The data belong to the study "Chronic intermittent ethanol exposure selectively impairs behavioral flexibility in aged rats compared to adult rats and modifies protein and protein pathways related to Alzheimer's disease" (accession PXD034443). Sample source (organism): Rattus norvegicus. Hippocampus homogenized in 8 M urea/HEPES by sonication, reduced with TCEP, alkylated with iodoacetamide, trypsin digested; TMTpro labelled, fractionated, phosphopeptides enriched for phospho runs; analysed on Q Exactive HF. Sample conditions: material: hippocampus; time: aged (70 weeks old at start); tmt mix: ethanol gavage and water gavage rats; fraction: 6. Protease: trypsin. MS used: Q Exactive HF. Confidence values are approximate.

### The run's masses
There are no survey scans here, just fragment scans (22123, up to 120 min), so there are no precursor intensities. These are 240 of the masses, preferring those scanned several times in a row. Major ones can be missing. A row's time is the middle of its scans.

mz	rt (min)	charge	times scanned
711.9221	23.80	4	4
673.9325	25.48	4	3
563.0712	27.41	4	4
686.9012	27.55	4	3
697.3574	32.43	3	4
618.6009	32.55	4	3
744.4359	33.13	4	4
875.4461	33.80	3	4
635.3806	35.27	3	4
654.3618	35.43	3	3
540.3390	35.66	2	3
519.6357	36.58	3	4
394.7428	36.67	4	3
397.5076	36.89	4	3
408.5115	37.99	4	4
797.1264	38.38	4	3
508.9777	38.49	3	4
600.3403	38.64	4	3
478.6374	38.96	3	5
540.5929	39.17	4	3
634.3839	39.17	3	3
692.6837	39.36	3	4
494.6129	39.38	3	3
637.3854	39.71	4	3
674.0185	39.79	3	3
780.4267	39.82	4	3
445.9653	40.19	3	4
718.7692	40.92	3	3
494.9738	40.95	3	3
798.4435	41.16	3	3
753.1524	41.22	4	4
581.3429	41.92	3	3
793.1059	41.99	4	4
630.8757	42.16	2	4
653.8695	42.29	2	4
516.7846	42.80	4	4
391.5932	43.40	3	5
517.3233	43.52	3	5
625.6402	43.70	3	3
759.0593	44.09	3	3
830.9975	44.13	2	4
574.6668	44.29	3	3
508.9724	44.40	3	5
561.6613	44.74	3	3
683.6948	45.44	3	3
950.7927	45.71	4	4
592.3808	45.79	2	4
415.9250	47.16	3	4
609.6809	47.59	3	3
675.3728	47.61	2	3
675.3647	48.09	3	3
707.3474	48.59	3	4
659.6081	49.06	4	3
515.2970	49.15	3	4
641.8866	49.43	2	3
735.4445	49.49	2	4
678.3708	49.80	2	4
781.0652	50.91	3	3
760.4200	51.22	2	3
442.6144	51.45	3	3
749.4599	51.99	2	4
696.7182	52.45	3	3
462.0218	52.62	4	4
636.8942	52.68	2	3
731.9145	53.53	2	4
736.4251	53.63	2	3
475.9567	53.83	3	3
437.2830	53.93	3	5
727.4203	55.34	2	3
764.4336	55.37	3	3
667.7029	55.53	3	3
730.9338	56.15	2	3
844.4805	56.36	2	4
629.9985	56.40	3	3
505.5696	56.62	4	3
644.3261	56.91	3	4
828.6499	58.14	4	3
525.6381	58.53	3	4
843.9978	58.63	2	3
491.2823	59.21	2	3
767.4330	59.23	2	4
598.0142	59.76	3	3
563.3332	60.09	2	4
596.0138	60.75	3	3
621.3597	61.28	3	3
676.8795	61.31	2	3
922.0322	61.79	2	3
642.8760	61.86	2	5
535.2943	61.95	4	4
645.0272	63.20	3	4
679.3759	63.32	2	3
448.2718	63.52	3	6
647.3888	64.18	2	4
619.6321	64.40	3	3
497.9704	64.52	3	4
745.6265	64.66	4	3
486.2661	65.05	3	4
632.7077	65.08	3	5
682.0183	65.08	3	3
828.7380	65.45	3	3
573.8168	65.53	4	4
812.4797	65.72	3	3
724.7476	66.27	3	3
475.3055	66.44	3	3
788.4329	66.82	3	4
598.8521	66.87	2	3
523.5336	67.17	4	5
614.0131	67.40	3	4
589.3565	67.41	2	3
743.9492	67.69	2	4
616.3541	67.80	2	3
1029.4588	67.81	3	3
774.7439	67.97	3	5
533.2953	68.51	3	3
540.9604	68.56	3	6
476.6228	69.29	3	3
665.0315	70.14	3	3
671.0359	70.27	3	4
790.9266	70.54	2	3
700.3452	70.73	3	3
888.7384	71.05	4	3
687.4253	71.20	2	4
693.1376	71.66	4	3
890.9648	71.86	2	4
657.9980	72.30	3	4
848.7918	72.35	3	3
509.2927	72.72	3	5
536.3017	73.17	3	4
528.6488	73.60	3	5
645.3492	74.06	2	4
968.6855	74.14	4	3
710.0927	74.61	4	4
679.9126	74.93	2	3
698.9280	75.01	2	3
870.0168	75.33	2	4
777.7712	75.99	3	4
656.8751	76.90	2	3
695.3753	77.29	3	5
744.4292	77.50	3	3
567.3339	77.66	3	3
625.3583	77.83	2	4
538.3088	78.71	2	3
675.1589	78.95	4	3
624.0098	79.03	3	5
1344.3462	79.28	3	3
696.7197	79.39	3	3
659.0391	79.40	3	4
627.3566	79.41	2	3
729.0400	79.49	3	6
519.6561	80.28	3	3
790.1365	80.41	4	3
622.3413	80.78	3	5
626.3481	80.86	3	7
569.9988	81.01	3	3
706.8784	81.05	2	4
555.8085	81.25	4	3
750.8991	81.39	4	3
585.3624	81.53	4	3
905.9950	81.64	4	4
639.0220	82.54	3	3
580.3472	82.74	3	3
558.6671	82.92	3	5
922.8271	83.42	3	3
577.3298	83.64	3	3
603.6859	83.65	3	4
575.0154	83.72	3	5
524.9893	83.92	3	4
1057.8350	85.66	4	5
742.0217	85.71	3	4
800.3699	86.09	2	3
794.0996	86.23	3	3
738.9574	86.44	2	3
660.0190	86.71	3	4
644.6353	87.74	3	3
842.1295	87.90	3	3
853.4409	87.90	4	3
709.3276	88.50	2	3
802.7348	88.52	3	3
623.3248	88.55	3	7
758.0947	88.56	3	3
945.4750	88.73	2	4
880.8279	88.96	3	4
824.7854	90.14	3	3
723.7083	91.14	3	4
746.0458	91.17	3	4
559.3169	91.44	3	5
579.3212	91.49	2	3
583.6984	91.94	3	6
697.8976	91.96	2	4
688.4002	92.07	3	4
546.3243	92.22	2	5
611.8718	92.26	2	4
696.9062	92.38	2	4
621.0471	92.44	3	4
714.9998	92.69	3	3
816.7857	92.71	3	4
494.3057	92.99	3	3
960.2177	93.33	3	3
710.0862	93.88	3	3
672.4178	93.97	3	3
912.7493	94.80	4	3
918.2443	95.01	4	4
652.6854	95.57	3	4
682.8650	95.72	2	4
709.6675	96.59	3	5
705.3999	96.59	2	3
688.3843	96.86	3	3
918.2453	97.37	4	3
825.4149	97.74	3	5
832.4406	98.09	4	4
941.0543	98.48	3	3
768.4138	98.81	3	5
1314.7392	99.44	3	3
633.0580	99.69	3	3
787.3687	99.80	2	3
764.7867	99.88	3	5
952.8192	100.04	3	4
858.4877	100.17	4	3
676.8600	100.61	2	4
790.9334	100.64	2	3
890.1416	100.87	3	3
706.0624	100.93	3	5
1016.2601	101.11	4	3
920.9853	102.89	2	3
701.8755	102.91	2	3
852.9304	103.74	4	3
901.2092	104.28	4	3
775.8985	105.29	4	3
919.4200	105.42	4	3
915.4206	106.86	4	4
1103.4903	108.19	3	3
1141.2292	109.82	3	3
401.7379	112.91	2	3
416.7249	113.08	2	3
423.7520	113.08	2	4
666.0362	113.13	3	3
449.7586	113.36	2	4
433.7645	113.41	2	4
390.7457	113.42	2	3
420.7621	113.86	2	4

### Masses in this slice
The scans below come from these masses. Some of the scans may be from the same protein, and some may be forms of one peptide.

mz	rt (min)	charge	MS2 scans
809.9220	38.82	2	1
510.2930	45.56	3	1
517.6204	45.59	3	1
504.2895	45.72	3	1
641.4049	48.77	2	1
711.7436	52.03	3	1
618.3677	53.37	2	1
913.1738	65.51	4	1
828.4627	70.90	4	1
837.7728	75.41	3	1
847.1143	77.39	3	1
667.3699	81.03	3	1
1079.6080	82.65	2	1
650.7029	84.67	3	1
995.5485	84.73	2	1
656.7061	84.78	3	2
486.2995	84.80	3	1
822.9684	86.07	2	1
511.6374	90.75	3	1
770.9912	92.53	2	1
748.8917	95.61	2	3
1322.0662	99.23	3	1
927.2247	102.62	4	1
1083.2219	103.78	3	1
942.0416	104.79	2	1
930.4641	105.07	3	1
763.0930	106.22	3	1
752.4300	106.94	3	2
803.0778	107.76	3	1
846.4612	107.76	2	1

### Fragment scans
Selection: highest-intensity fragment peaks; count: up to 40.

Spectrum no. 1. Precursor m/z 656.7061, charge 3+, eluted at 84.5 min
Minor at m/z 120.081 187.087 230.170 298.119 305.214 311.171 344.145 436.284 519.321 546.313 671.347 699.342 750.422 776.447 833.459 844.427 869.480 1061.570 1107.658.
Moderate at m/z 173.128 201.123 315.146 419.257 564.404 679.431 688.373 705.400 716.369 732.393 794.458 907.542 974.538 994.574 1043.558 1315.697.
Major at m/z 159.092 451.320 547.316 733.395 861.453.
Annotated peaks: 451.320 (y1 +K[TMTpro]); 564.404 (y2 +L); 679.431 (y3 +D); 794.458 (y4 +D); 907.542 (y5 +L); 994.574 (y6 +S); 1107.658 (y7 +L); 419.257 (b1 +[TMTpro]-N); 547.316 (b2 +Q); 733.395 (b3 +W); 861.453 (b4 +Q); 974.538 (b5 +L); 1061.570 (b6 +S); 776.447 (y4-H2O); 716.369 (b3-NH3); 844.427 (b4-NH3); 1043.558 (b6-H2O); 519.321 (a2); 705.400 (a3); 833.459 (a4); 173.128 (internal LS-CO); 201.123 (internal LS); 315.146 (internal QW); 344.145 (internal LDD); 159.092 (immonium W); 305.214 (cleaved tag)
Potential peptides:
- [TMTpro]-NQWQLSLDDLK[TMTpro] [confident]
Source protein: 2',3'-cyclic-nucleotide 3'-phosphodiesterase (Cnp, P13233)

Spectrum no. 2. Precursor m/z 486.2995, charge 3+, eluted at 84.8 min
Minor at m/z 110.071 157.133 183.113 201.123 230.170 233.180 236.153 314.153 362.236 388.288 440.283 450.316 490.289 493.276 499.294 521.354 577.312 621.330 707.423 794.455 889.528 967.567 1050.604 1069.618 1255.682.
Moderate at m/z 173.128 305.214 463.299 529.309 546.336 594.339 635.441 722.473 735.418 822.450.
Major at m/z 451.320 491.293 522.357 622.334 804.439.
Annotated peaks: 451.320 (y1 +K[TMTpro]); 522.357 (y2 +A); 635.441 (y3 +L); 722.473 (y4 +S); 491.293 (b1 +[TMTpro]-W); 622.334 (b2 +M); 735.418 (b3 +L); 822.450 (b4 +S); 804.439 (b4-H2O); 463.299 (a1); 594.339 (a2); 707.423 (a3); 794.455 (a4); 173.128 (internal LS-CO); 183.113 (internal LS-H2O); 201.123 (internal LS); 305.214 (cleaved tag)
Potential peptides:
- [TMTpro]-WMLSLAK[TMTpro] [confident]
Source protein: 2',3'-cyclic-nucleotide 3'-phosphodiesterase (Cnp, P13233)

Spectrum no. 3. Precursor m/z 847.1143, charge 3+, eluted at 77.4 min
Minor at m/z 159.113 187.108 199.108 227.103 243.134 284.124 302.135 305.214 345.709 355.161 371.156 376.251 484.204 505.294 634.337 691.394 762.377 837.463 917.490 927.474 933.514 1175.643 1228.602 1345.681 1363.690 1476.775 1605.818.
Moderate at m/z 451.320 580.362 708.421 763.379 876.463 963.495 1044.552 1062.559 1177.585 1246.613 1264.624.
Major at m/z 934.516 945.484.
Annotated peaks: 451.320 (y1 +K[TMTpro]); 580.362 (y2 +E); 708.421 (y3 +Q); 837.463 (y4 +E); 934.516 (y5 +P); 376.251 (b1 +[TMTpro]-A); 505.294 (b2 +E); 634.337 (b3 +E); 763.379 (b4 +E); 876.463 (b5 +L); 963.495 (b6 +S); 1062.559 (b7 +V); 1177.585 (b8 +D); 1264.624 (b9 +S); 1363.690 (b10 +V); 1476.775 (b11 +L); 1605.818 (b12 +E); 691.394 (y3-NH3); 345.709 (y3-H2O++); 917.490 (y5-NH3); 945.484 (b6-H2O); 1044.552 (b7-H2O); 1246.613 (b9-H2O); 1345.681 (b10-H2O); 159.113 (internal SV-CO); 187.108 (internal SV); 199.108 (internal EP-CO); 227.103 (internal EP); 243.134 (internal EL); 284.124 (internal SVD-H2O); 302.135 (internal SVD); 355.161 (internal PEQ); 484.204 (internal EPEQ); 305.214 (cleaved tag)
Potential peptides:
- [TMTpro]-AEEELSVDSVLEPEQEK[TMTpro] [confident]
Source protein: Eukaryotic translation initiation factor 4 gamma, 3 (Eif4g3, A0A8I6A378)

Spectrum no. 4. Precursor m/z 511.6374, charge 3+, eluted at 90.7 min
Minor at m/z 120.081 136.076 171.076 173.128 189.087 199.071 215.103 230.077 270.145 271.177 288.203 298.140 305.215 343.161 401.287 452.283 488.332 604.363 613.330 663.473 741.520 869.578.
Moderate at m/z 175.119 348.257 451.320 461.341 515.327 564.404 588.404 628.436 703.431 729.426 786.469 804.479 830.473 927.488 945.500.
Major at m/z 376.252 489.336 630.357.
Annotated peaks: 175.119 (y1 +R); 288.203 (y2 +L); 401.287 (y3 +L); 515.327 (y4 +N); 630.357 (y5 +D); 729.426 (y6 +V); 830.473 (y7 +T); 945.500 (y8 +D); 376.252 (b1 +[TMTpro]-A); 489.336 (b2 +I); 588.404 (b3 +V); 703.431 (b4 +D); 804.479 (b5 +T); 271.177 (y2-NH3); 613.330 (y5-NH3); 927.488 (y8-H2O); 786.469 (b5-H2O); 348.257 (a1); 461.341 (a2); 215.103 (internal VD); 230.077 (internal DN); 343.161 (internal DNL); 305.215 (cleaved tag)
Potential peptides:
- [TMTpro]-AIVDTVDNLLR [confident]
Source protein: Adhesion G protein-coupled receptor L2 (Adgrl2, O88923)

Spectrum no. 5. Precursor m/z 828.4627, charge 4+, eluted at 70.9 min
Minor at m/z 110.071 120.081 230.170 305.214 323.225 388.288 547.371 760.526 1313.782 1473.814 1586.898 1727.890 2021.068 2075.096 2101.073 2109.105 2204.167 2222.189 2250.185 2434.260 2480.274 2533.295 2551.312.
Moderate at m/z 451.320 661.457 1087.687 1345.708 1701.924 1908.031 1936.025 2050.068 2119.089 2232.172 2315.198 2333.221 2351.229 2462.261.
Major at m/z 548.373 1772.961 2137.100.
Annotated peaks: 451.320 (y1 +K[TMTpro]); 548.373 (y2 +P); 661.457 (y3 +L); 760.526 (y4 +V); 1087.687 (b4); 1313.782 (b6 +PE); 1473.814 (b7 +C[Carbamidomethyl]); 1586.898 (b8 +L); 1701.924 (b9 +D); 1772.961 (b10 +A); 1936.025 (b11 +Y); 2050.068 (b12 +N); 2137.100 (b13 +S); 2250.185 (b14 +L); 2351.229 (b15 +T); 2480.274 (b16 +E); 2551.312 (b17 +A); 2109.105 (y16-H2O); 2119.089 (b13-H2O); 2232.172 (b14-H2O); 2333.221 (b15-H2O); 2462.261 (b16-H2O); 2533.295 (b17-H2O); 1908.031 (a11); 2222.189 (a14); 110.071 (immonium H); 305.214 (cleaved tag)
Potential peptides:
- [TMTpro]-HNVK[TMTpro]PEC[Carbamidomethyl]LDAYNSLTEAVLPK[TMTpro] [confident]
Source protein: Nipsnap homolog 1 (Nipsnap1, A0A8I6ALY8)

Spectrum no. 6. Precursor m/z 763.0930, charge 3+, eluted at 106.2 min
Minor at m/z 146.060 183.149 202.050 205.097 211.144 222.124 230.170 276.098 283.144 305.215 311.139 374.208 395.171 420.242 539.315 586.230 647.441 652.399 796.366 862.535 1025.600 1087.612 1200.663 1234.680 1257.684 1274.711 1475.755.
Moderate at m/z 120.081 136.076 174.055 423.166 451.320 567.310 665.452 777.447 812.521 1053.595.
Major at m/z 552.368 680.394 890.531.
Annotated peaks: 451.320 (y1 +K[TMTpro]); 552.368 (y2 +T); 665.452 (y3 +L); 812.521 (y4 +F); 1087.612 (y6 +GW[Dioxidation]); 1234.680 (y7 +F); 420.242 (b1 +[TMTpro]-D); 567.310 (b2 +F); 680.394 (b3 +L); 777.447 (b4 +P); 890.531 (b5 +L); 1053.595 (b6 +Y); 1200.663 (b7 +F); 1257.684 (b8 +G); 1475.755 (b9 +W[Dioxidation]); 647.441 (y3-H2O); 539.315 (a2); 652.399 (a3); 862.535 (a5); 1025.600 (a6); 183.149 (internal LP-CO); 205.097 (internal FG); 211.144 (internal LP); 276.098 (internal GW[Dioxidation]); 283.144 (internal YF-CO); 311.139 (internal YF); 374.208 (internal PLY); 423.166 (internal FGW[Dioxidation]); 586.230 (internal YFGW[Dioxidation]); 796.366 (internal PLYFGW[Dioxidation]); 120.081 (immonium F); 136.076 (immonium Y); 305.215 (cleaved tag)
Potential peptides:
- [TMTpro]-DFLPLYFGW[Dioxidation]FLTK[TMTpro] [fairly confident]
Source protein: 2',3'-cyclic-nucleotide 3'-phosphodiesterase (Cnp, P13233)

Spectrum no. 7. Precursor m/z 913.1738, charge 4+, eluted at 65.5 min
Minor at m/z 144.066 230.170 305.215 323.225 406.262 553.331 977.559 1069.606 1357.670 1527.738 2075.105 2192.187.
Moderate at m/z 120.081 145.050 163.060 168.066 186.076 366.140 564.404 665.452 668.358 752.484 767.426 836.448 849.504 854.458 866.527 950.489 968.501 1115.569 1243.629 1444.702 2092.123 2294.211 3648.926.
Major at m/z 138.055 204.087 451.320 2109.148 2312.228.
Annotated peaks: 451.320 (y1 +K[TMTpro]); 564.404 (y2 +I); 665.452 (y3 +T); 752.484 (y4 +S); 866.527 (y5 +N); 406.262 (b1 +[TMTpro]-T); 553.331 (b2 +F); 668.358 (b3 +D); 767.426 (b4 +V); 854.458 (b5 +S); 968.501 (b6 +N); 1115.569 (b7 +F); 1243.629 (b8 +Q); 1357.670 (b9 +N); 1444.702 (b10 +S); 849.504 (y5-NH3); 977.559 (y6-NH3); 836.448 (b5-H2O); 950.489 (b6-H2O); 1527.738 (b11-H2O); 138.055 (ox HexNAc fragment); 144.066 (ox HexNAc fragment); 168.066 (ox HexNAc-2H2O); 186.076 (ox HexNAc-H2O); 204.087 (ox HexNAc); 366.140 (ox HexHexNAc); 2109.148 (Y0); 2312.228 (Y1); 120.081 (immonium F); 305.215 (cleaved tag)
Potential peptides:
- [TMTpro]-TFDVSNFQN[Glycan:HexNAc2Hex7]STIK[TMTpro] [fairly confident]
Source protein: Angiotensin-converting enzyme (Ace, P47820)

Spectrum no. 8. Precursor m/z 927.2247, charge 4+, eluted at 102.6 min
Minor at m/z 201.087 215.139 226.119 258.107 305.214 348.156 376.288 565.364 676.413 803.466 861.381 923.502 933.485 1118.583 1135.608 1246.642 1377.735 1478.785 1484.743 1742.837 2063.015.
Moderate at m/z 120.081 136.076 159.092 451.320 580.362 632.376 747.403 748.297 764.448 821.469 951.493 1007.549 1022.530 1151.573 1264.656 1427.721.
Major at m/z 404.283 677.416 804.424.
Annotated peaks: 451.320 (y1 +K[TMTpro]); 580.362 (y2 +E); 677.416 (y3 +P); 764.448 (y4 +S); 821.469 (y5 +G); 1007.549 (y6 +W); 1135.608 (y7 +Q); 1377.735 (y9 +IE); 1478.785 (y10 +T); 404.283 (b1 +[TMTpro]-V); 632.376 (b3 +PM); 747.403 (b4 +N[Deamidated]); 804.424 (b5 +G); 951.493 (b6 +F); 1022.530 (b7 +A); 1151.573 (b8 +E); 1264.656 (b9 +L); 1427.721 (b10 +Y); 1484.743 (b11 +G); 1742.837 (b14 +SNG); 803.466 (y5-H2O); 1118.583 (y7-NH3); 933.485 (b6-H2O); 1246.642 (b9-H2O); 2063.015 (b17-H2O); 376.288 (a1); 923.502 (a6); 201.087 (internal AE); 215.139 (internal TI); 226.119 (internal PQ); 258.107 (internal EQ); 348.156 (internal FAE); 120.081 (immonium F); 136.076 (immonium Y); 159.092 (immonium W); 305.214 (cleaved tag)
Potential peptides:
- [TMTpro]-VPMN[Deamidated]GFAELYGSNGPQLFTIEQWGSPEK[TMTpro] [confident]
Source protein: HECT-type E3 ubiquitin transferase (Nedd4l, A0A8I6AIV5)

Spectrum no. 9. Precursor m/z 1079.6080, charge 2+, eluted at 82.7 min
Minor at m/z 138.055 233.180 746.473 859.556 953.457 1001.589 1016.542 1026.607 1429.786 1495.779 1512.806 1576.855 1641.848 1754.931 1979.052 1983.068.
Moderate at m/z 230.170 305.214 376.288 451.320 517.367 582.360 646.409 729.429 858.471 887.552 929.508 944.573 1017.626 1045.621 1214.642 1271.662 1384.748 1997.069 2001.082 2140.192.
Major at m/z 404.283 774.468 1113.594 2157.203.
Annotated peaks: 451.320 (y1 +K[TMTpro]); 582.360 (y2 +M); 729.429 (y3 +F); 858.471 (y4 +E); 929.508 (y5 +A); 1016.542 (y6 +S); 1113.594 (y7 +P); 1214.642 (y8 +T); 1271.662 (y9 +G); 1384.748 (y10 +L); 1512.806 (y11 +Q); 1641.848 (y12 +E); 1754.931 (y13 +I); 404.283 (b1 +[TMTpro]-V); 517.367 (b2 +I); 646.409 (b3 +E); 774.468 (b4 +Q); 887.552 (b5 +L); 944.573 (b6 +G); 1045.621 (b7 +T); 1429.786 (b11); 1576.855 (b12 +F); 1495.779 (y11-NH3); 376.288 (a1); 746.473 (a4); 859.556 (a5); 1017.626 (a7); 305.214 (cleaved tag)
Potential peptides:
- [TMTpro]-VIEQLGTPSAEFMK[TMTpro] [confident]
Source protein: Mitogen-activated protein kinase 9 (Mapk9, P49186)

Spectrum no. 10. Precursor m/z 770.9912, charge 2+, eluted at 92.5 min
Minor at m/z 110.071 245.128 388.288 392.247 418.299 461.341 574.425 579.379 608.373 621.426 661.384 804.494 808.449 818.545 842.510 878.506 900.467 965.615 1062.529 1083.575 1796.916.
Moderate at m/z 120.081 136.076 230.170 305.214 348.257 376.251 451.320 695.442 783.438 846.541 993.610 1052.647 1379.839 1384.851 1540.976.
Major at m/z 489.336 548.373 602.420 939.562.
Annotated peaks: 451.320 (y1 +K[TMTpro]); 548.373 (y2 +P); 695.442 (y3 +F); 842.510 (y4 +F); 939.562 (y5 +P); 1052.647 (y6 +L); 376.251 (b1 +[TMTpro]-A); 489.336 (b2 +I); 602.420 (b3 +L); 846.541 (b5 +PF); 993.610 (b6 +F); 348.257 (a1); 461.341 (a2); 574.425 (a3); 818.545 (a5); 965.615 (a6); 1540.976 (prec); 245.128 (internal PF); 120.081 (immonium F); 305.214 (cleaved tag)
Potential peptides:
- [TMTpro]-AILPFFPK[TMTpro] [confident]
Source protein: Angiotensin-converting enzyme (Ace, P47820)

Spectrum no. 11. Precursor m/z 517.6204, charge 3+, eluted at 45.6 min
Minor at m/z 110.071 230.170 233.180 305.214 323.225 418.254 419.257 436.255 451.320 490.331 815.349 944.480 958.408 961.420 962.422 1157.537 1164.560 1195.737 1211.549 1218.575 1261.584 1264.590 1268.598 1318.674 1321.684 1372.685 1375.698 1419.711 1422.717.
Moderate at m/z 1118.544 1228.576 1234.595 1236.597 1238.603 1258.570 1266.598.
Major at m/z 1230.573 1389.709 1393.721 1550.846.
Annotated peaks: none made
Potential peptides: no reliable match

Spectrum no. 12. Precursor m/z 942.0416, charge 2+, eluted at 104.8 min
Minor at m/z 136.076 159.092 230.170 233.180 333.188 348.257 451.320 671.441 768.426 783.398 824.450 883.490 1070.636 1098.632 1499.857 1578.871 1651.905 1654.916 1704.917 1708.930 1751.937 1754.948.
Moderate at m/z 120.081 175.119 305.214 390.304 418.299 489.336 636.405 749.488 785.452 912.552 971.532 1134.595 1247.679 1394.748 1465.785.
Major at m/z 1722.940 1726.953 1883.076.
Annotated peaks: 175.119 (y1 +R); 333.188 (y3 +SA); 785.452 (y7); 971.532 (y8 +W); 1134.595 (y9 +Y); 1247.679 (y10 +L); 1394.748 (y11 +F); 1465.785 (y12 +A); 418.299 (b1 +[TMTpro]-I); 489.336 (b2 +A); 636.405 (b3 +F); 749.488 (b4 +L); 912.552 (b5 +Y); 1098.632 (b6 +W); 768.426 (y7-NH3); 390.304 (a1); 1070.636 (a6); 1883.076 (prec); 120.081 (immonium F); 136.076 (immonium Y); 159.092 (immonium W); 305.214 (cleaved tag)
Potential peptides:
- [TMTpro]-IAFLYWPLLESAR [confident]
Source protein: Calsyntenin-3 (Clstn3, Q8R553)

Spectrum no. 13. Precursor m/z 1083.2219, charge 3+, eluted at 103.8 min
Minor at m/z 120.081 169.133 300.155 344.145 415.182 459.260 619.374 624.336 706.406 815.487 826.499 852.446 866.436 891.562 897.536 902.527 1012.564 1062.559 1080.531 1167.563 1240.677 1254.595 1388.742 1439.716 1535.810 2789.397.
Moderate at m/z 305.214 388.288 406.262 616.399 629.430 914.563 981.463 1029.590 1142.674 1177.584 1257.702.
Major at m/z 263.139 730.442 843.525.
Annotated peaks: 263.139 (y2 +PF); 459.260 (y4 +PV); 891.562 (y5 +K[TMTpro]); 1439.716 (y10); 406.262 (b1 +[TMTpro]-T); 616.399 (b3 +PL); 730.442 (b4 +N); 843.525 (b5 +L); 914.563 (b6 +A); 1029.590 (b7 +D); 1142.674 (b8 +L); 1257.702 (b9 +D); 1388.742 (b10 +M); 1535.810 (b11 +F); 2789.397 (b20); 826.499 (b5-NH3); 897.536 (b6-NH3); 1012.564 (b7-NH3); 1240.677 (b9-NH3); 300.155 (internal LAD); 344.145 (internal DLD); 415.182 (internal ADLD); 619.374 (internal GEK[TMTpro]); 624.336 (internal PLNLAD); 629.430 (internal K[TMTpro]PV); 706.406 (internal SGEK[TMTpro]); 120.081 (immonium F); 305.214 (cleaved tag)
Potential peptides:
- [TMTpro]-TPLNLADLDMFSSVDC[Carbamidomethyl]SGEK[TMTpro]PVPF [confident]
Source protein: Synergin gamma (Synrg, Q9JKC9)

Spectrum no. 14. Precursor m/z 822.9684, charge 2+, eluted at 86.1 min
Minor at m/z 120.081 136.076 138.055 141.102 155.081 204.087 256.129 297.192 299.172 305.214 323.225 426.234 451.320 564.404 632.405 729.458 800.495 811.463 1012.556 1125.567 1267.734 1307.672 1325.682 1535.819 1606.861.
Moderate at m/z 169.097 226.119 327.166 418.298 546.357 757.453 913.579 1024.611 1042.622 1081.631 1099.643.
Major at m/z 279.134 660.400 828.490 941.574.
Annotated peaks: 279.134 (y2 +PY); 418.298 (b1 +[TMTpro]-L); 546.357 (b2 +Q); 660.400 (b3 +N); 757.453 (b4 +P); 828.490 (b5 +A); 941.574 (b6 +I); 1042.622 (b7 +T); 1099.643 (b8 +G); 1267.734 (b10 +PA); 811.463 (b5-NH3); 1024.611 (b7-H2O); 1081.631 (b8-H2O); 632.405 (a3); 729.458 (a4); 800.495 (a5); 913.579 (a6); 141.102 (internal PA-CO); 155.081 (internal GP); 169.097 (internal PA); 226.119 (internal GPA); 256.129 (internal TGP); 327.166 (internal TGPA); 136.076 (immonium Y); 305.214 (cleaved tag)
Potential peptides:
- [TMTpro]-LQNPAITGPAVPY [confident]
Source protein: HECT-type E3 ubiquitin transferase (Nedd4l, A0A8I6AIV5)

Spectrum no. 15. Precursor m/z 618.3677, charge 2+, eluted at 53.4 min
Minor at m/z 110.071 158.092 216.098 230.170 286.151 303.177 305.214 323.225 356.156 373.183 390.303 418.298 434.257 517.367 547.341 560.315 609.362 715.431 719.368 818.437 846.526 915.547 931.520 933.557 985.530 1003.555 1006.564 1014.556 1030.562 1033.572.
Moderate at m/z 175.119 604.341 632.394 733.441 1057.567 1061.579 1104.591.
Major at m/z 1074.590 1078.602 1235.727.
Annotated peaks: 175.119 (y1 +R); 303.177 (y2 +Q); 604.341 (y5 +TLS); 719.368 (y6 +D); 818.437 (y7 +V); 418.298 (b1 +[TMTpro]-L); 517.367 (b2 +V); 632.394 (b3 +D); 733.441 (b4 +T); 846.526 (b5 +L); 933.557 (b6 +S); 158.092 (y1-NH3); 286.151 (y2-NH3); 373.183 (y3-NH3); 715.431 (b4-H2O); 915.547 (b6-H2O); 390.303 (a1); 609.362 (prec-H2O++); 1235.727 (prec); 305.214 (cleaved tag)
Potential peptides:
- [TMTpro]-LVDTLSQR [confident]
Source protein: Septin-9 (Septin9, Q9QZR6)

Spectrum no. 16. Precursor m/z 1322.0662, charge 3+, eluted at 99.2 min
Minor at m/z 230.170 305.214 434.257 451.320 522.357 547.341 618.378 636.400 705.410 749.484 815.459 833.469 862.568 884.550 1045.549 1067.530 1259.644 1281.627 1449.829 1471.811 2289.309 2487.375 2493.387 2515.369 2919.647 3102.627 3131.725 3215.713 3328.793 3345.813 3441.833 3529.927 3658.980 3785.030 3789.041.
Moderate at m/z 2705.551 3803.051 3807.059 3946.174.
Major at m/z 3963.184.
Annotated peaks: 451.320 (y1 +K[TMTpro]); 522.357 (y2 +A); 636.400 (y3 +N); 749.484 (y4 +I); 862.568 (y5 +I); 1471.811 (y10); 2289.309 (y16); 2705.551 (y20); 2919.647 (y22 +VD); 3131.725 (y24 +PD); 434.257 (b1 +[TMTpro]-E); 547.341 (b2 +L); 618.378 (b3 +A); 705.410 (b4 +S); 833.469 (b5 +Q); 1045.549 (b7 +PD); 1259.644 (b9 +VD); 2493.387 (b19); 3102.627 (b24); 3215.713 (b25 +I); 3328.793 (b26 +I); 815.459 (b5-H2O); 305.214 (cleaved tag)
Potential peptides:
- [TMTpro]-ELASQPDVDGFLVGGASLK[TMTpro]PEFVDIINAK[TMTpro] + a sodium ion in place of a proton (+21.982 Da) (site open) [fairly confident]
Source protein: Triosephosphate isomerase (Tpi1, P48500)

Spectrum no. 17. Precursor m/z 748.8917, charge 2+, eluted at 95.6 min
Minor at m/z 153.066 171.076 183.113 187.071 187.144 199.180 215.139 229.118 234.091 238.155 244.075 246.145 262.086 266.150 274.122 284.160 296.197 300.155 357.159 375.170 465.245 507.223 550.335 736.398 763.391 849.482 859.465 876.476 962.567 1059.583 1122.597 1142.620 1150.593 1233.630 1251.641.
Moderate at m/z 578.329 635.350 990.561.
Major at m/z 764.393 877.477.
Annotated peaks: 246.145 (y2 +LN); 507.223 (y4 +C[Carbamidomethyl]T); 465.245 (b1 +[TMTpro]-C[Carbamidomethyl]); 578.329 (b2 +L); 635.350 (b3 +G); 764.393 (b4 +E); 877.477 (b5 +L); 990.561 (b6 +I); 1150.593 (b7 +C[Carbamidomethyl]); 1251.641 (b8 +T); 229.118 (y2-NH3); 859.465 (b5-H2O); 1233.630 (b8-H2O); 550.335 (a2); 736.398 (a4); 849.482 (a5); 962.567 (a6); 1122.597 (a7); 187.071 (internal GE); 187.144 (internal TL-CO); 215.139 (internal TL); 234.091 (internal C[Carbamidomethyl]T-CO); 244.075 (internal C[Carbamidomethyl]T-H2O); 262.086 (internal C[Carbamidomethyl]T); 274.122 (internal IC[Carbamidomethyl]); 300.155 (internal LGE); 357.159 (internal IC[Carbamidomethyl]T-H2O); 375.170 (internal IC[Carbamidomethyl]T)
Potential peptides:
- [TMTpro]-C[Carbamidomethyl]LGELIC[Carbamidomethyl]TLN [confident]
Source protein: Triosephosphate isomerase (Tpi1, P48500)

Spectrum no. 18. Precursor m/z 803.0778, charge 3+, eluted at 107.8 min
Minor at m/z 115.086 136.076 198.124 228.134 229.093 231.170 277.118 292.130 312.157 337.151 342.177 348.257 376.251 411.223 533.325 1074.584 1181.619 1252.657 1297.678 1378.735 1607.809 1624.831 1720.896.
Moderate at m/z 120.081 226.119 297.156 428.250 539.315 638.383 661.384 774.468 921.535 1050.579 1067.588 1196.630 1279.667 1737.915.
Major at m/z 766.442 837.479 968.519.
Annotated peaks: 231.170 (y2 +VL); 533.325 (b2 +[TMTpro]-LD); 661.384 (b3 +Q); 774.468 (b4 +L); 921.535 (b5 +F); 1050.579 (b6 +E); 1181.619 (b7 +M); 1252.657 (b8 +A); 120.081 (immonium F); 136.076 (immonium Y)
Potential peptides:
- [TMTpro]-LDQLFEMADQYQYQVVL [confident]
Source protein: 2',3'-cyclic-nucleotide 3'-phosphodiesterase (Cnp, P13233)

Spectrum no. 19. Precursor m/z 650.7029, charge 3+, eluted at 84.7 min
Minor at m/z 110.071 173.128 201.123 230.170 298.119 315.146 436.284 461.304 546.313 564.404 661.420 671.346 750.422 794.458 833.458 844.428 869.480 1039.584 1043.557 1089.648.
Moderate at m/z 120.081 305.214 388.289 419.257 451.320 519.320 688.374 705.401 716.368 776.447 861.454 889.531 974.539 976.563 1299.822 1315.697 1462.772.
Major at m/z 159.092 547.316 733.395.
Relative to scan 1, this peptide measures about 18.01 Da lighter. The peaks in common include that scan's b1, b2, b3, b4, b5, y1 and y2. Moved by the same mass: scan 1's y3 to 661.420, y4 to 776.447, y5 to 889.531, y6 to 976.563, y7 to 1089.648.
Annotated peaks: 451.320 (y1 +K[TMTpro]); 564.404 (y2 +L); 661.420 (y3 +D[Dehydrated]); 776.447 (y4 +D); 889.531 (y5 +L); 976.563 (y6 +S); 1089.648 (y7 +L); 419.257 (b1 +[TMTpro]-N); 547.316 (b2 +Q); 733.395 (b3 +W); 861.454 (b4 +Q); 974.539 (b5 +L); 716.368 (b3-NH3); 844.428 (b4-NH3); 1043.557 (b6-H2O); 519.320 (a2); 705.401 (a3); 833.458 (a4); 173.128 (internal LS-CO); 201.123 (internal LS); 315.146 (internal QW); 159.092 (immonium W); 305.214 (cleaved tag)
Potential peptides:
- [TMTpro]-NQWQLSLDD[Dehydrated]LK[TMTpro] [leaning]
- [TMTpro]-NQWQLSLD[Dehydrated]DLK[TMTpro] [doubtful]
Source protein: 2',3'-cyclic-nucleotide 3'-phosphodiesterase (Cnp, P13233)

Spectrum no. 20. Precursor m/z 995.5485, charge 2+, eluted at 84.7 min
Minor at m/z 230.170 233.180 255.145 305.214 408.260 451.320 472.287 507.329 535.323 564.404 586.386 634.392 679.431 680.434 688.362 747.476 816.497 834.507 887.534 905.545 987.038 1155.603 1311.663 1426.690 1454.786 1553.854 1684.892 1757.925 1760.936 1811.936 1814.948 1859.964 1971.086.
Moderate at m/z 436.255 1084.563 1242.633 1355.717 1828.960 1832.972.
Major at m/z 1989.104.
Annotated peaks: 451.320 (y1 +K[TMTpro]); 564.404 (y2 +L); 679.431 (y3 +D); 1311.663 (b8); 1426.690 (b9 +D); 987.038 (prec-NH3++); 305.214 (cleaved tag)
Potential peptides:
- [TMTpro]-NQWQLSLDDLK[TMTpro] with a sodium ion in place of a proton (+21.982 Da); the site is not settled [tentative]
Source protein: 2',3'-cyclic-nucleotide 3'-phosphodiesterase (Cnp, P13233), if the peptide is right

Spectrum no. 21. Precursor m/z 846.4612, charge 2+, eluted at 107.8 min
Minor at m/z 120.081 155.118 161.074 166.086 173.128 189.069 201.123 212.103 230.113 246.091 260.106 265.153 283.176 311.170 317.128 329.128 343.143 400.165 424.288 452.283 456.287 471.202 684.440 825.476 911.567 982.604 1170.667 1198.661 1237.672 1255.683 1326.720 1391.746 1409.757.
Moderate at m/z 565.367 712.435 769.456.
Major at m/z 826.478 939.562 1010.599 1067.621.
Annotated peaks: 166.086 (y1 +F); 265.153 (y2 +V); 452.283 (b1 +[TMTpro]-F); 565.367 (b2 +L); 712.435 (b3 +F); 769.456 (b4 +G); 826.478 (b5 +G); 939.562 (b6 +L); 1010.599 (b7 +A); 1067.621 (b8 +G); 1198.661 (b9 +M); 1255.683 (b10 +G); 1326.720 (b11 +A); 1237.672 (b10-H2O); 1409.757 (b12-H2O); 424.288 (a1); 684.440 (a3); 911.567 (a6); 982.604 (a7); 1170.667 (a9); 161.074 (internal GM-CO); 173.128 (internal TV-CO); 189.069 (internal GM); 201.123 (internal TV); 212.103 (internal GAT-H2O); 230.113 (internal GAT); 246.091 (internal GMG); 260.106 (internal AGM); 317.128 (internal AGMG); 120.081 (immonium F)
Potential peptides:
- [TMTpro]-FLFGGLAGMGATVF [confident]
Source protein: Mitochondrial 2-oxoglutarate/malate carrier protein (Slc25a11, A6HG73)

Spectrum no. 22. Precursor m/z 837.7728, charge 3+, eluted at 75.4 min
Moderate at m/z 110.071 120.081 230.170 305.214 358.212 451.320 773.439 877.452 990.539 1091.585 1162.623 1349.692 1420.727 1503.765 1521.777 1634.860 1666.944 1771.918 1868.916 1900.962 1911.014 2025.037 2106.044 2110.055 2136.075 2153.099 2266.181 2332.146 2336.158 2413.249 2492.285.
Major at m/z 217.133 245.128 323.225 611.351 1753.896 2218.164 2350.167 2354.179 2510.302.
Annotated peaks: 451.320 (y1 +K[TMTpro]); 611.351 (y2 +C[Carbamidomethyl]); 877.452 (y4 +HE); 990.539 (y5 +L); 1091.585 (y6 +T); 1162.623 (y7 +A); 2110.055 (y15); 1349.692 (b9); 1420.727 (b10 +A); 1521.777 (b11 +T); 1634.860 (b12 +L); 1771.918 (b13 +H); 1900.962 (b14 +E); 1503.765 (b11-H2O); 1753.896 (b13-H2O); 110.071 (immonium H); 120.081 (immonium F); 305.214 (cleaved tag)
Potential peptides:
- [TMTpro]-PFLQDEDTVATLHEC[Carbamidomethyl]K[TMTpro] [confident]
Source protein: 2',3'-cyclic-nucleotide 3'-phosphodiesterase (Cnp, P13233)

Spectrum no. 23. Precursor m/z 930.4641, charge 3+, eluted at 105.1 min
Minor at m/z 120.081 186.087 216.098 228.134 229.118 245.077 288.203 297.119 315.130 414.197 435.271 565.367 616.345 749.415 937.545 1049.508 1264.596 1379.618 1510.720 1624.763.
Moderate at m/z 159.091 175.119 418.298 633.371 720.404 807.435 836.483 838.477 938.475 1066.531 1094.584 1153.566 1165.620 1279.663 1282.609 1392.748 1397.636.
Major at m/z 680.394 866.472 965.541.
Annotated peaks: 175.119 (y1 +R); 288.203 (y2 +L); 435.271 (y3 +F); 633.371 (y5 +PT); 720.404 (y6 +S); 807.435 (y7 +S); 938.475 (y8 +M); 1066.531 (y9 +Q); 1153.566 (y10 +S); 1282.609 (y11 +E); 1397.636 (y12 +D); 1510.720 (y13 +L); 1624.763 (y14 +N); 418.298 (b1 +[TMTpro]-I); 565.367 (b2 +F); 680.394 (b3 +D); 866.472 (b4 +W); 965.541 (b5 +V); 1094.584 (b6 +E); 1165.620 (b7 +A); 1279.663 (b8 +N); 1392.748 (b9 +L); 616.345 (y5-NH3); 1049.508 (y9-NH3); 1264.596 (y11-H2O); 1379.618 (y12-H2O); 838.477 (a4); 937.545 (a5); 186.087 (internal AN); 216.098 (internal SQ); 228.134 (internal NL); 229.118 (internal VE); 245.077 (internal DE); 297.119 (internal EAN-H2O); 315.130 (internal EAN); 414.197 (internal VEAN); 120.081 (immonium F); 159.091 (immonium W)
Potential peptides:
- [TMTpro]-IFDWVEANLDESQMSSPTFLR [confident]
Source protein: Eukaryotic translation initiation factor 4 gamma, 3 (Eif4g3, A0A8I6A378)

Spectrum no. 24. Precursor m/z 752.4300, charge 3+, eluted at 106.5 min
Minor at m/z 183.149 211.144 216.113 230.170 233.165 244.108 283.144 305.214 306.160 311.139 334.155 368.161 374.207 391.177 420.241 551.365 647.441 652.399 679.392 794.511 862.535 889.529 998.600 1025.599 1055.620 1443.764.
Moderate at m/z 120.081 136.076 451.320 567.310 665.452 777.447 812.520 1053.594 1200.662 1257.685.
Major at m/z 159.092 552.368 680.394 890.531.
Compared with scan 6, the neutral mass is about 31.99 Da lighter. Shared peaks include that scan's b5, b6, b7, b8, y1, y2, y3 and y4. Shifted by that mass: that scan's b9 to 1443.764, y6 to 1055.620.
Annotated peaks: 451.320 (y1 +K[TMTpro]); 552.368 (y2 +T); 665.452 (y3 +L); 812.520 (y4 +F); 998.600 (y5 +W); 1055.620 (y6 +G); 420.241 (b1 +[TMTpro]-D); 567.310 (b2 +F); 680.394 (b3 +L); 777.447 (b4 +P); 890.531 (b5 +L); 1053.594 (b6 +Y); 1200.662 (b7 +F); 1257.685 (b8 +G); 1443.764 (b9 +W); 647.441 (y3-H2O); 794.511 (y4-H2O); 652.399 (a3); 862.535 (a5); 1025.599 (a6); 183.149 (internal LP-CO); 211.144 (internal LP); 216.113 (internal GW-CO); 244.108 (internal GW); 283.144 (internal YF-CO); 306.160 (internal WF-CO); 311.139 (internal YF); 334.155 (internal WF); 368.161 (internal YFG); 374.207 (internal PLY); 391.177 (internal FGW); 120.081 (immonium F); 136.076 (immonium Y); 159.092 (immonium W); 305.214 (cleaved tag)
Potential peptides:
- [TMTpro]-DFLPLYFGWFLTK[TMTpro] [confident]
Source protein: 2',3'-cyclic-nucleotide 3'-phosphodiesterase (Cnp, P13233)

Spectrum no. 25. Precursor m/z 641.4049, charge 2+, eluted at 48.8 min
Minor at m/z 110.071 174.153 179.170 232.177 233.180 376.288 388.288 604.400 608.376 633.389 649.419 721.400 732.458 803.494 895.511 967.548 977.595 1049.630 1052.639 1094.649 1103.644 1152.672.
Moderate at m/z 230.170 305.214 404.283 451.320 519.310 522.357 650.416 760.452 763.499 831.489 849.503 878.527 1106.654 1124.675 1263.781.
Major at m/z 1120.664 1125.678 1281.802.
Annotated peaks: 451.320 (y1 +K[TMTpro]); 522.357 (y2 +A); 650.416 (y4 +AG); 763.499 (y5 +L); 878.527 (y6 +D); 404.283 (b1 +[TMTpro]-V); 519.310 (b2 +D); 760.452 (b5 +LAG); 831.489 (b6 +A); 633.389 (y4-NH3); 376.288 (a1); 604.400 (a3); 732.458 (a5); 803.494 (a6); 1281.802 (prec); 305.214 (cleaved tag)
Potential peptides:
- [TMTpro]-VDLAGAK[TMTpro] [fairly confident]
Source protein: Septin-9 (Septin9, Q9QZR6)

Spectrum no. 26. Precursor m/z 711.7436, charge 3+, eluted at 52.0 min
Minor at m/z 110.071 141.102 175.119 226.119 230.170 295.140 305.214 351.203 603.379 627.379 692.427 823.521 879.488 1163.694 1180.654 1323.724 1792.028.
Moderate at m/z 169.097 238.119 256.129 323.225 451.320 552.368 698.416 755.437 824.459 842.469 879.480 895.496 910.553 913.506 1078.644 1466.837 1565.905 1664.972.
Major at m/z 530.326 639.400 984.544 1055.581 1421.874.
Annotated peaks: 451.320 (y1 +K[TMTpro]); 552.368 (y2 +T); 639.400 (y3 +S); 823.521 (y5 +LA); 910.553 (y6 +S); 1078.644 (y8 +PA); 530.326 (b2 +[TMTpro]-PQ); 627.379 (b3 +P); 698.416 (b4 +A); 755.437 (b5 +G); 842.469 (b6 +S); 913.506 (b7 +A); 984.544 (b8 +A); 1055.581 (b9 +A); 692.427 (y4-H2O); 824.459 (b6-H2O); 895.496 (b7-H2O); 141.102 (internal PA-CO); 169.097 (internal PA); 226.119 (internal QP); 238.119 (internal PAS-H2O); 256.129 (internal PAS); 305.214 (cleaved tag)
Potential peptides:
- [TMTpro]-PQPAGSAAAPASLASTK[TMTpro] [confident]
Source protein: Synergin gamma (Synrg, Q9JKC9)

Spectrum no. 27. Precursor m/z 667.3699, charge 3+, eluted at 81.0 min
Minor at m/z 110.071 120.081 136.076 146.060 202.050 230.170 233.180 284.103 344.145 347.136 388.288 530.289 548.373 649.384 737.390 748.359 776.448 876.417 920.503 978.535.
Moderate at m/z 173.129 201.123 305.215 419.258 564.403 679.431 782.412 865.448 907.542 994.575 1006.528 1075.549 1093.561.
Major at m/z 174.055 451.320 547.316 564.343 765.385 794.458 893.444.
Relative to scan 1, this peptide measures about 31.99 Da heavier. Recurring here: scan 1's b1, b2, y1, y2, y3, y4, y5 and y6. Shifted by that mass: scan 1's b3 to 765.385, b4 to 893.444, b5 to 1006.528, b6 to 1093.561.
Annotated peaks: 451.320 (y1 +K[TMTpro]); 564.403 (y2 +L); 679.431 (y3 +D); 794.458 (y4 +D); 907.542 (y5 +L); 994.575 (y6 +S); 419.258 (b1 +[TMTpro]-N); 547.316 (b2 +Q); 765.385 (b3 +W[Dioxidation]); 893.444 (b4 +Q); 1006.528 (b5 +L); 1093.561 (b6 +S); 776.448 (y4-H2O); 530.289 (b2-NH3); 748.359 (b3-NH3); 876.417 (b4-NH3); 1075.549 (b6-H2O); 737.390 (a3); 865.448 (a4); 978.535 (a5); 173.129 (internal LS-CO); 201.123 (internal LS); 344.145 (internal LDD); 347.136 (internal QW[Dioxidation]); 305.215 (cleaved tag)
Potential peptides:
- [TMTpro]-NQW[Dioxidation]QLSLDDLK[TMTpro] [fairly confident]
Source protein: 2',3'-cyclic-nucleotide 3'-phosphodiesterase (Cnp, P13233)

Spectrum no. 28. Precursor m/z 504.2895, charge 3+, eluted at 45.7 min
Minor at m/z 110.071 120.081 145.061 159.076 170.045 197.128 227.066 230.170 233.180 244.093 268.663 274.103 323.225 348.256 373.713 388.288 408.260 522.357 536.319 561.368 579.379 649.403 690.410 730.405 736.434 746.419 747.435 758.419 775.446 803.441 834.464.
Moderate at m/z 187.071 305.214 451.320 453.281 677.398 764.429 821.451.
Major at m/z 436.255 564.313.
Annotated peaks: 451.320 (y1 +K[TMTpro]); 522.357 (y2 +A); 579.379 (y3 +G); 690.410 (y4 +E[Dehydrated]); 747.435 (y5 +G); 834.464 (y6 +S); 436.255 (b1 +[TMTpro]-M); 564.313 (b2 +Q); 677.398 (b3 +L); 764.429 (b4 +S); 821.451 (b5 +G); 561.368 (y3-H2O); 730.405 (y5-NH3); 746.419 (b4-H2O); 803.441 (b5-H2O); 408.260 (a1); 536.319 (a2); 649.403 (a3); 736.434 (a4); 145.061 (internal SG); 305.214 (cleaved tag)
Potential peptides:
- [TMTpro]-MQLSGE[Dehydrated]GAK[TMTpro] [fairly confident]
Source protein: Mitochondrial 2-oxoglutarate/malate carrier protein (Slc25a11, A6HG73)

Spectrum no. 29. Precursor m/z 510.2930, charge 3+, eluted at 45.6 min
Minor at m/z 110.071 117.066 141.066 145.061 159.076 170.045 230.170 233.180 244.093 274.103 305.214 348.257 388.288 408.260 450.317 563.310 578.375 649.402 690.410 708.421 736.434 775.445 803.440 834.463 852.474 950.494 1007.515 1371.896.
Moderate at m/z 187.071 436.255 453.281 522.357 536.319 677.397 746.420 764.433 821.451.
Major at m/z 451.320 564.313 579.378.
Against scan 28, this peptide measures about 18.01 Da heavier. Recurring here: scan 28's b1, b2, b3, b4, b5, y1, y2 and y3. Moved by the same mass: scan 28's y4 to 708.421, y6 to 852.474.
Annotated peaks: 451.320 (y1 +K[TMTpro]); 522.357 (y2 +A); 579.378 (y3 +G); 708.421 (y4 +E); 852.474 (y6 +SG); 436.255 (b1 +[TMTpro]-M); 564.313 (b2 +Q); 677.397 (b3 +L); 764.433 (b4 +S); 821.451 (b5 +G); 950.494 (b6 +E); 1007.515 (b7 +G); 690.410 (y4-H2O); 834.463 (y6-H2O); 746.420 (b4-H2O); 803.440 (b5-H2O); 408.260 (a1); 536.319 (a2); 649.402 (a3); 736.434 (a4); 117.066 (internal SG-CO); 145.061 (internal SG); 159.076 (internal GE-CO); 187.071 (internal GE); 244.093 (internal GEG); 274.103 (internal SGE); 305.214 (cleaved tag)
Potential peptides:
- [TMTpro]-MQLSGEGAK[TMTpro] [confident]
Source protein: Mitochondrial 2-oxoglutarate/malate carrier protein (Slc25a11, A6HG73)

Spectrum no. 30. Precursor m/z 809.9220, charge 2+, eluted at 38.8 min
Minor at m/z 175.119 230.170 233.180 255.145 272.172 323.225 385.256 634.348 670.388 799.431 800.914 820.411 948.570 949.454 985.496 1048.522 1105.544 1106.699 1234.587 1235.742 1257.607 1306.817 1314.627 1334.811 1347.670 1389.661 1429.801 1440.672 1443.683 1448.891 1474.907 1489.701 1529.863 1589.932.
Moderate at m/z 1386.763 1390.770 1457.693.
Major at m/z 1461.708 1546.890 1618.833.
Annotated peaks: 175.119 (y1 +R); 272.172 (y2 +P); 385.256 (y3 +L); 670.388 (y6 +VGE); 799.431 (y7 +E); 985.496 (y9 +GE); 1257.607 (y12 +GSQ); 634.348 (b4); 820.411 (b6 +GE); 949.454 (b7 +E); 1048.522 (b8 +V); 1105.544 (b9 +G); 1234.587 (b10 +E); 1347.670 (b11 +L); 255.145 (y2-NH3); 800.914 (prec-H2O++); 1618.833 (prec)
Potential peptides:
- [TMTpro]-GGSQGEEVGELPR [fairly confident]
Source protein: 2',3'-cyclic-nucleotide 3'-phosphodiesterase (Cnp, P13233)

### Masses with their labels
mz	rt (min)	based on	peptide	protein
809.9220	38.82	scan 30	[TMTpro]-GGSQGEEVGELPR	Cnp
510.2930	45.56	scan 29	[TMTpro]-MQLSGEGAK[TMTpro]	Slc25a11
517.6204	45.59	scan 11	no label	-
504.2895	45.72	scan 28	[TMTpro]-MQLSGE[Dehydrated]GAK[TMTpro]	Slc25a11
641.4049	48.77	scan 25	[TMTpro]-VDLAGAK[TMTpro]	Septin9
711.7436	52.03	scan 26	[TMTpro]-PQPAGSAAAPASLASTK[TMTpro]	Synrg
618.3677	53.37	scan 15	[TMTpro]-LVDTLSQR	Septin9
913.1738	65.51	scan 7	[TMTpro]-TFDVSNFQN[Glycan:HexNAc2Hex7]STIK[TMTpro]	Ace
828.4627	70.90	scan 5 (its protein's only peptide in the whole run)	[TMTpro]-HNVK[TMTpro]PEC[Carbamidomethyl]LDAYNSLTEAVLPK[TMTpro]	Nipsnap1 (rests on one peptide)
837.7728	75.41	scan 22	[TMTpro]-PFLQDEDTVATLHEC[Carbamidomethyl]K[TMTpro]	Cnp
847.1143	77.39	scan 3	[TMTpro]-AEEELSVDSVLEPEQEK[TMTpro]	Eif4g3
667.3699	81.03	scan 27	[TMTpro]-NQW[Dioxidation]QLSLDDLK[TMTpro]	Cnp
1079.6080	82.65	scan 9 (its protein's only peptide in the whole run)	[TMTpro]-VIEQLGTPSAEFMK[TMTpro]	Mapk9 (rests on one peptide)
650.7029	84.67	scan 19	[TMTpro]-NQWQLSLDD[Dehydrated]LK[TMTpro] (site uncertain)	Cnp
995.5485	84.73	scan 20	[TMTpro]-NQWQLSLDDLK[TMTpro] with a sodium ion in place of a proton (+21.982 Da); the site is not settled (only a guess)	Cnp, if the peptide is right
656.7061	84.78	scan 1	[TMTpro]-NQWQLSLDDLK[TMTpro]	Cnp
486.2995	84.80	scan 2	[TMTpro]-WMLSLAK[TMTpro]	Cnp
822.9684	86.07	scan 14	[TMTpro]-LQNPAITGPAVPY	Nedd4l
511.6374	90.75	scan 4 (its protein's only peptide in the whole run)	[TMTpro]-AIVDTVDNLLR	Adgrl2 (rests on one peptide)
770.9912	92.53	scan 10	[TMTpro]-AILPFFPK[TMTpro]	Ace
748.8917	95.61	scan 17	[TMTpro]-C[Carbamidomethyl]LGELIC[Carbamidomethyl]TLN	Tpi1
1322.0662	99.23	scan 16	[TMTpro]-ELASQPDVDGFLVGGASLK[TMTpro]PEFVDIINAK[TMTpro] and a sodium ion in place of a proton (+21.982 Da), position not fixed by the fragments	Tpi1
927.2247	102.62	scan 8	[TMTpro]-VPMN[Deamidated]GFAELYGSNGPQLFTIEQWGSPEK[TMTpro]	Nedd4l
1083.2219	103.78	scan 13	[TMTpro]-TPLNLADLDMFSSVDC[Carbamidomethyl]SGEK[TMTpro]PVPF	Synrg
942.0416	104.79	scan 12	[TMTpro]-IAFLYWPLLESAR	Clstn3
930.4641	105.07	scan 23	[TMTpro]-IFDWVEANLDESQMSSPTFLR	Eif4g3
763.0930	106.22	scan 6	[TMTpro]-DFLPLYFGW[Dioxidation]FLTK[TMTpro]	Cnp
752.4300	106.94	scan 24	[TMTpro]-DFLPLYFGWFLTK[TMTpro]	Cnp
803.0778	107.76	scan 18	[TMTpro]-LDQLFEMADQYQYQVVL	Cnp
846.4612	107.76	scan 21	[TMTpro]-FLFGGLAGMGATVF	Slc25a11

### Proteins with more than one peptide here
- Scans 1, 2, 6, 18, 19, 22, 24, 27 and 30: 6 peptides of 2',3'-cyclic-nucleotide 3'-phosphodiesterase (Cnp, P13233). These scans cover residues 35-50, 130-146, 164-174, 183-195, 356-368 and 379-385 of its 420 residues. Scan 20 may belong here too.
- Scans 3 and 23: 2 peptides of Eukaryotic translation initiation factor 4 gamma, 3 (Eif4g3, A0A8I6A378). These scans cover residues 716-732 and 1628-1648 of its 1769 residues.
- Scans 7 and 10: 2 peptides of Angiotensin-converting enzyme (Ace, P47820). These scans cover residues 712-724 and 803-810 of its 1313 residues.
- Scans 8 and 14: 2 peptides of HECT-type E3 ubiquitin transferase (Nedd4l, A0A8I6AIV5). These scans cover residues 579-591 and 906-933 of its 973 residues.
- Scans 13 and 26: 2 peptides of Synergin gamma (Synrg, Q9JKC9). These scans cover residues 704-727 and 741-757 of its 1329 residues.
- Scans 15 and 25: 2 peptides of Septin-9 (Septin9, Q9QZR6). These scans cover residues 59-66 and 75-81 of its 564 residues.
- Scans 16 and 17: 2 peptides of Triosephosphate isomerase (Tpi1, P48500). These scans cover residues 21-30 and 220-248 of its 249 residues.
- Scans 21, 28 and 29: 2 peptides of Mitochondrial 2-oxoglutarate/malate carrier protein (Slc25a11, A6HG73). These scans cover residues 25-38 and 49-57 of its 314 residues.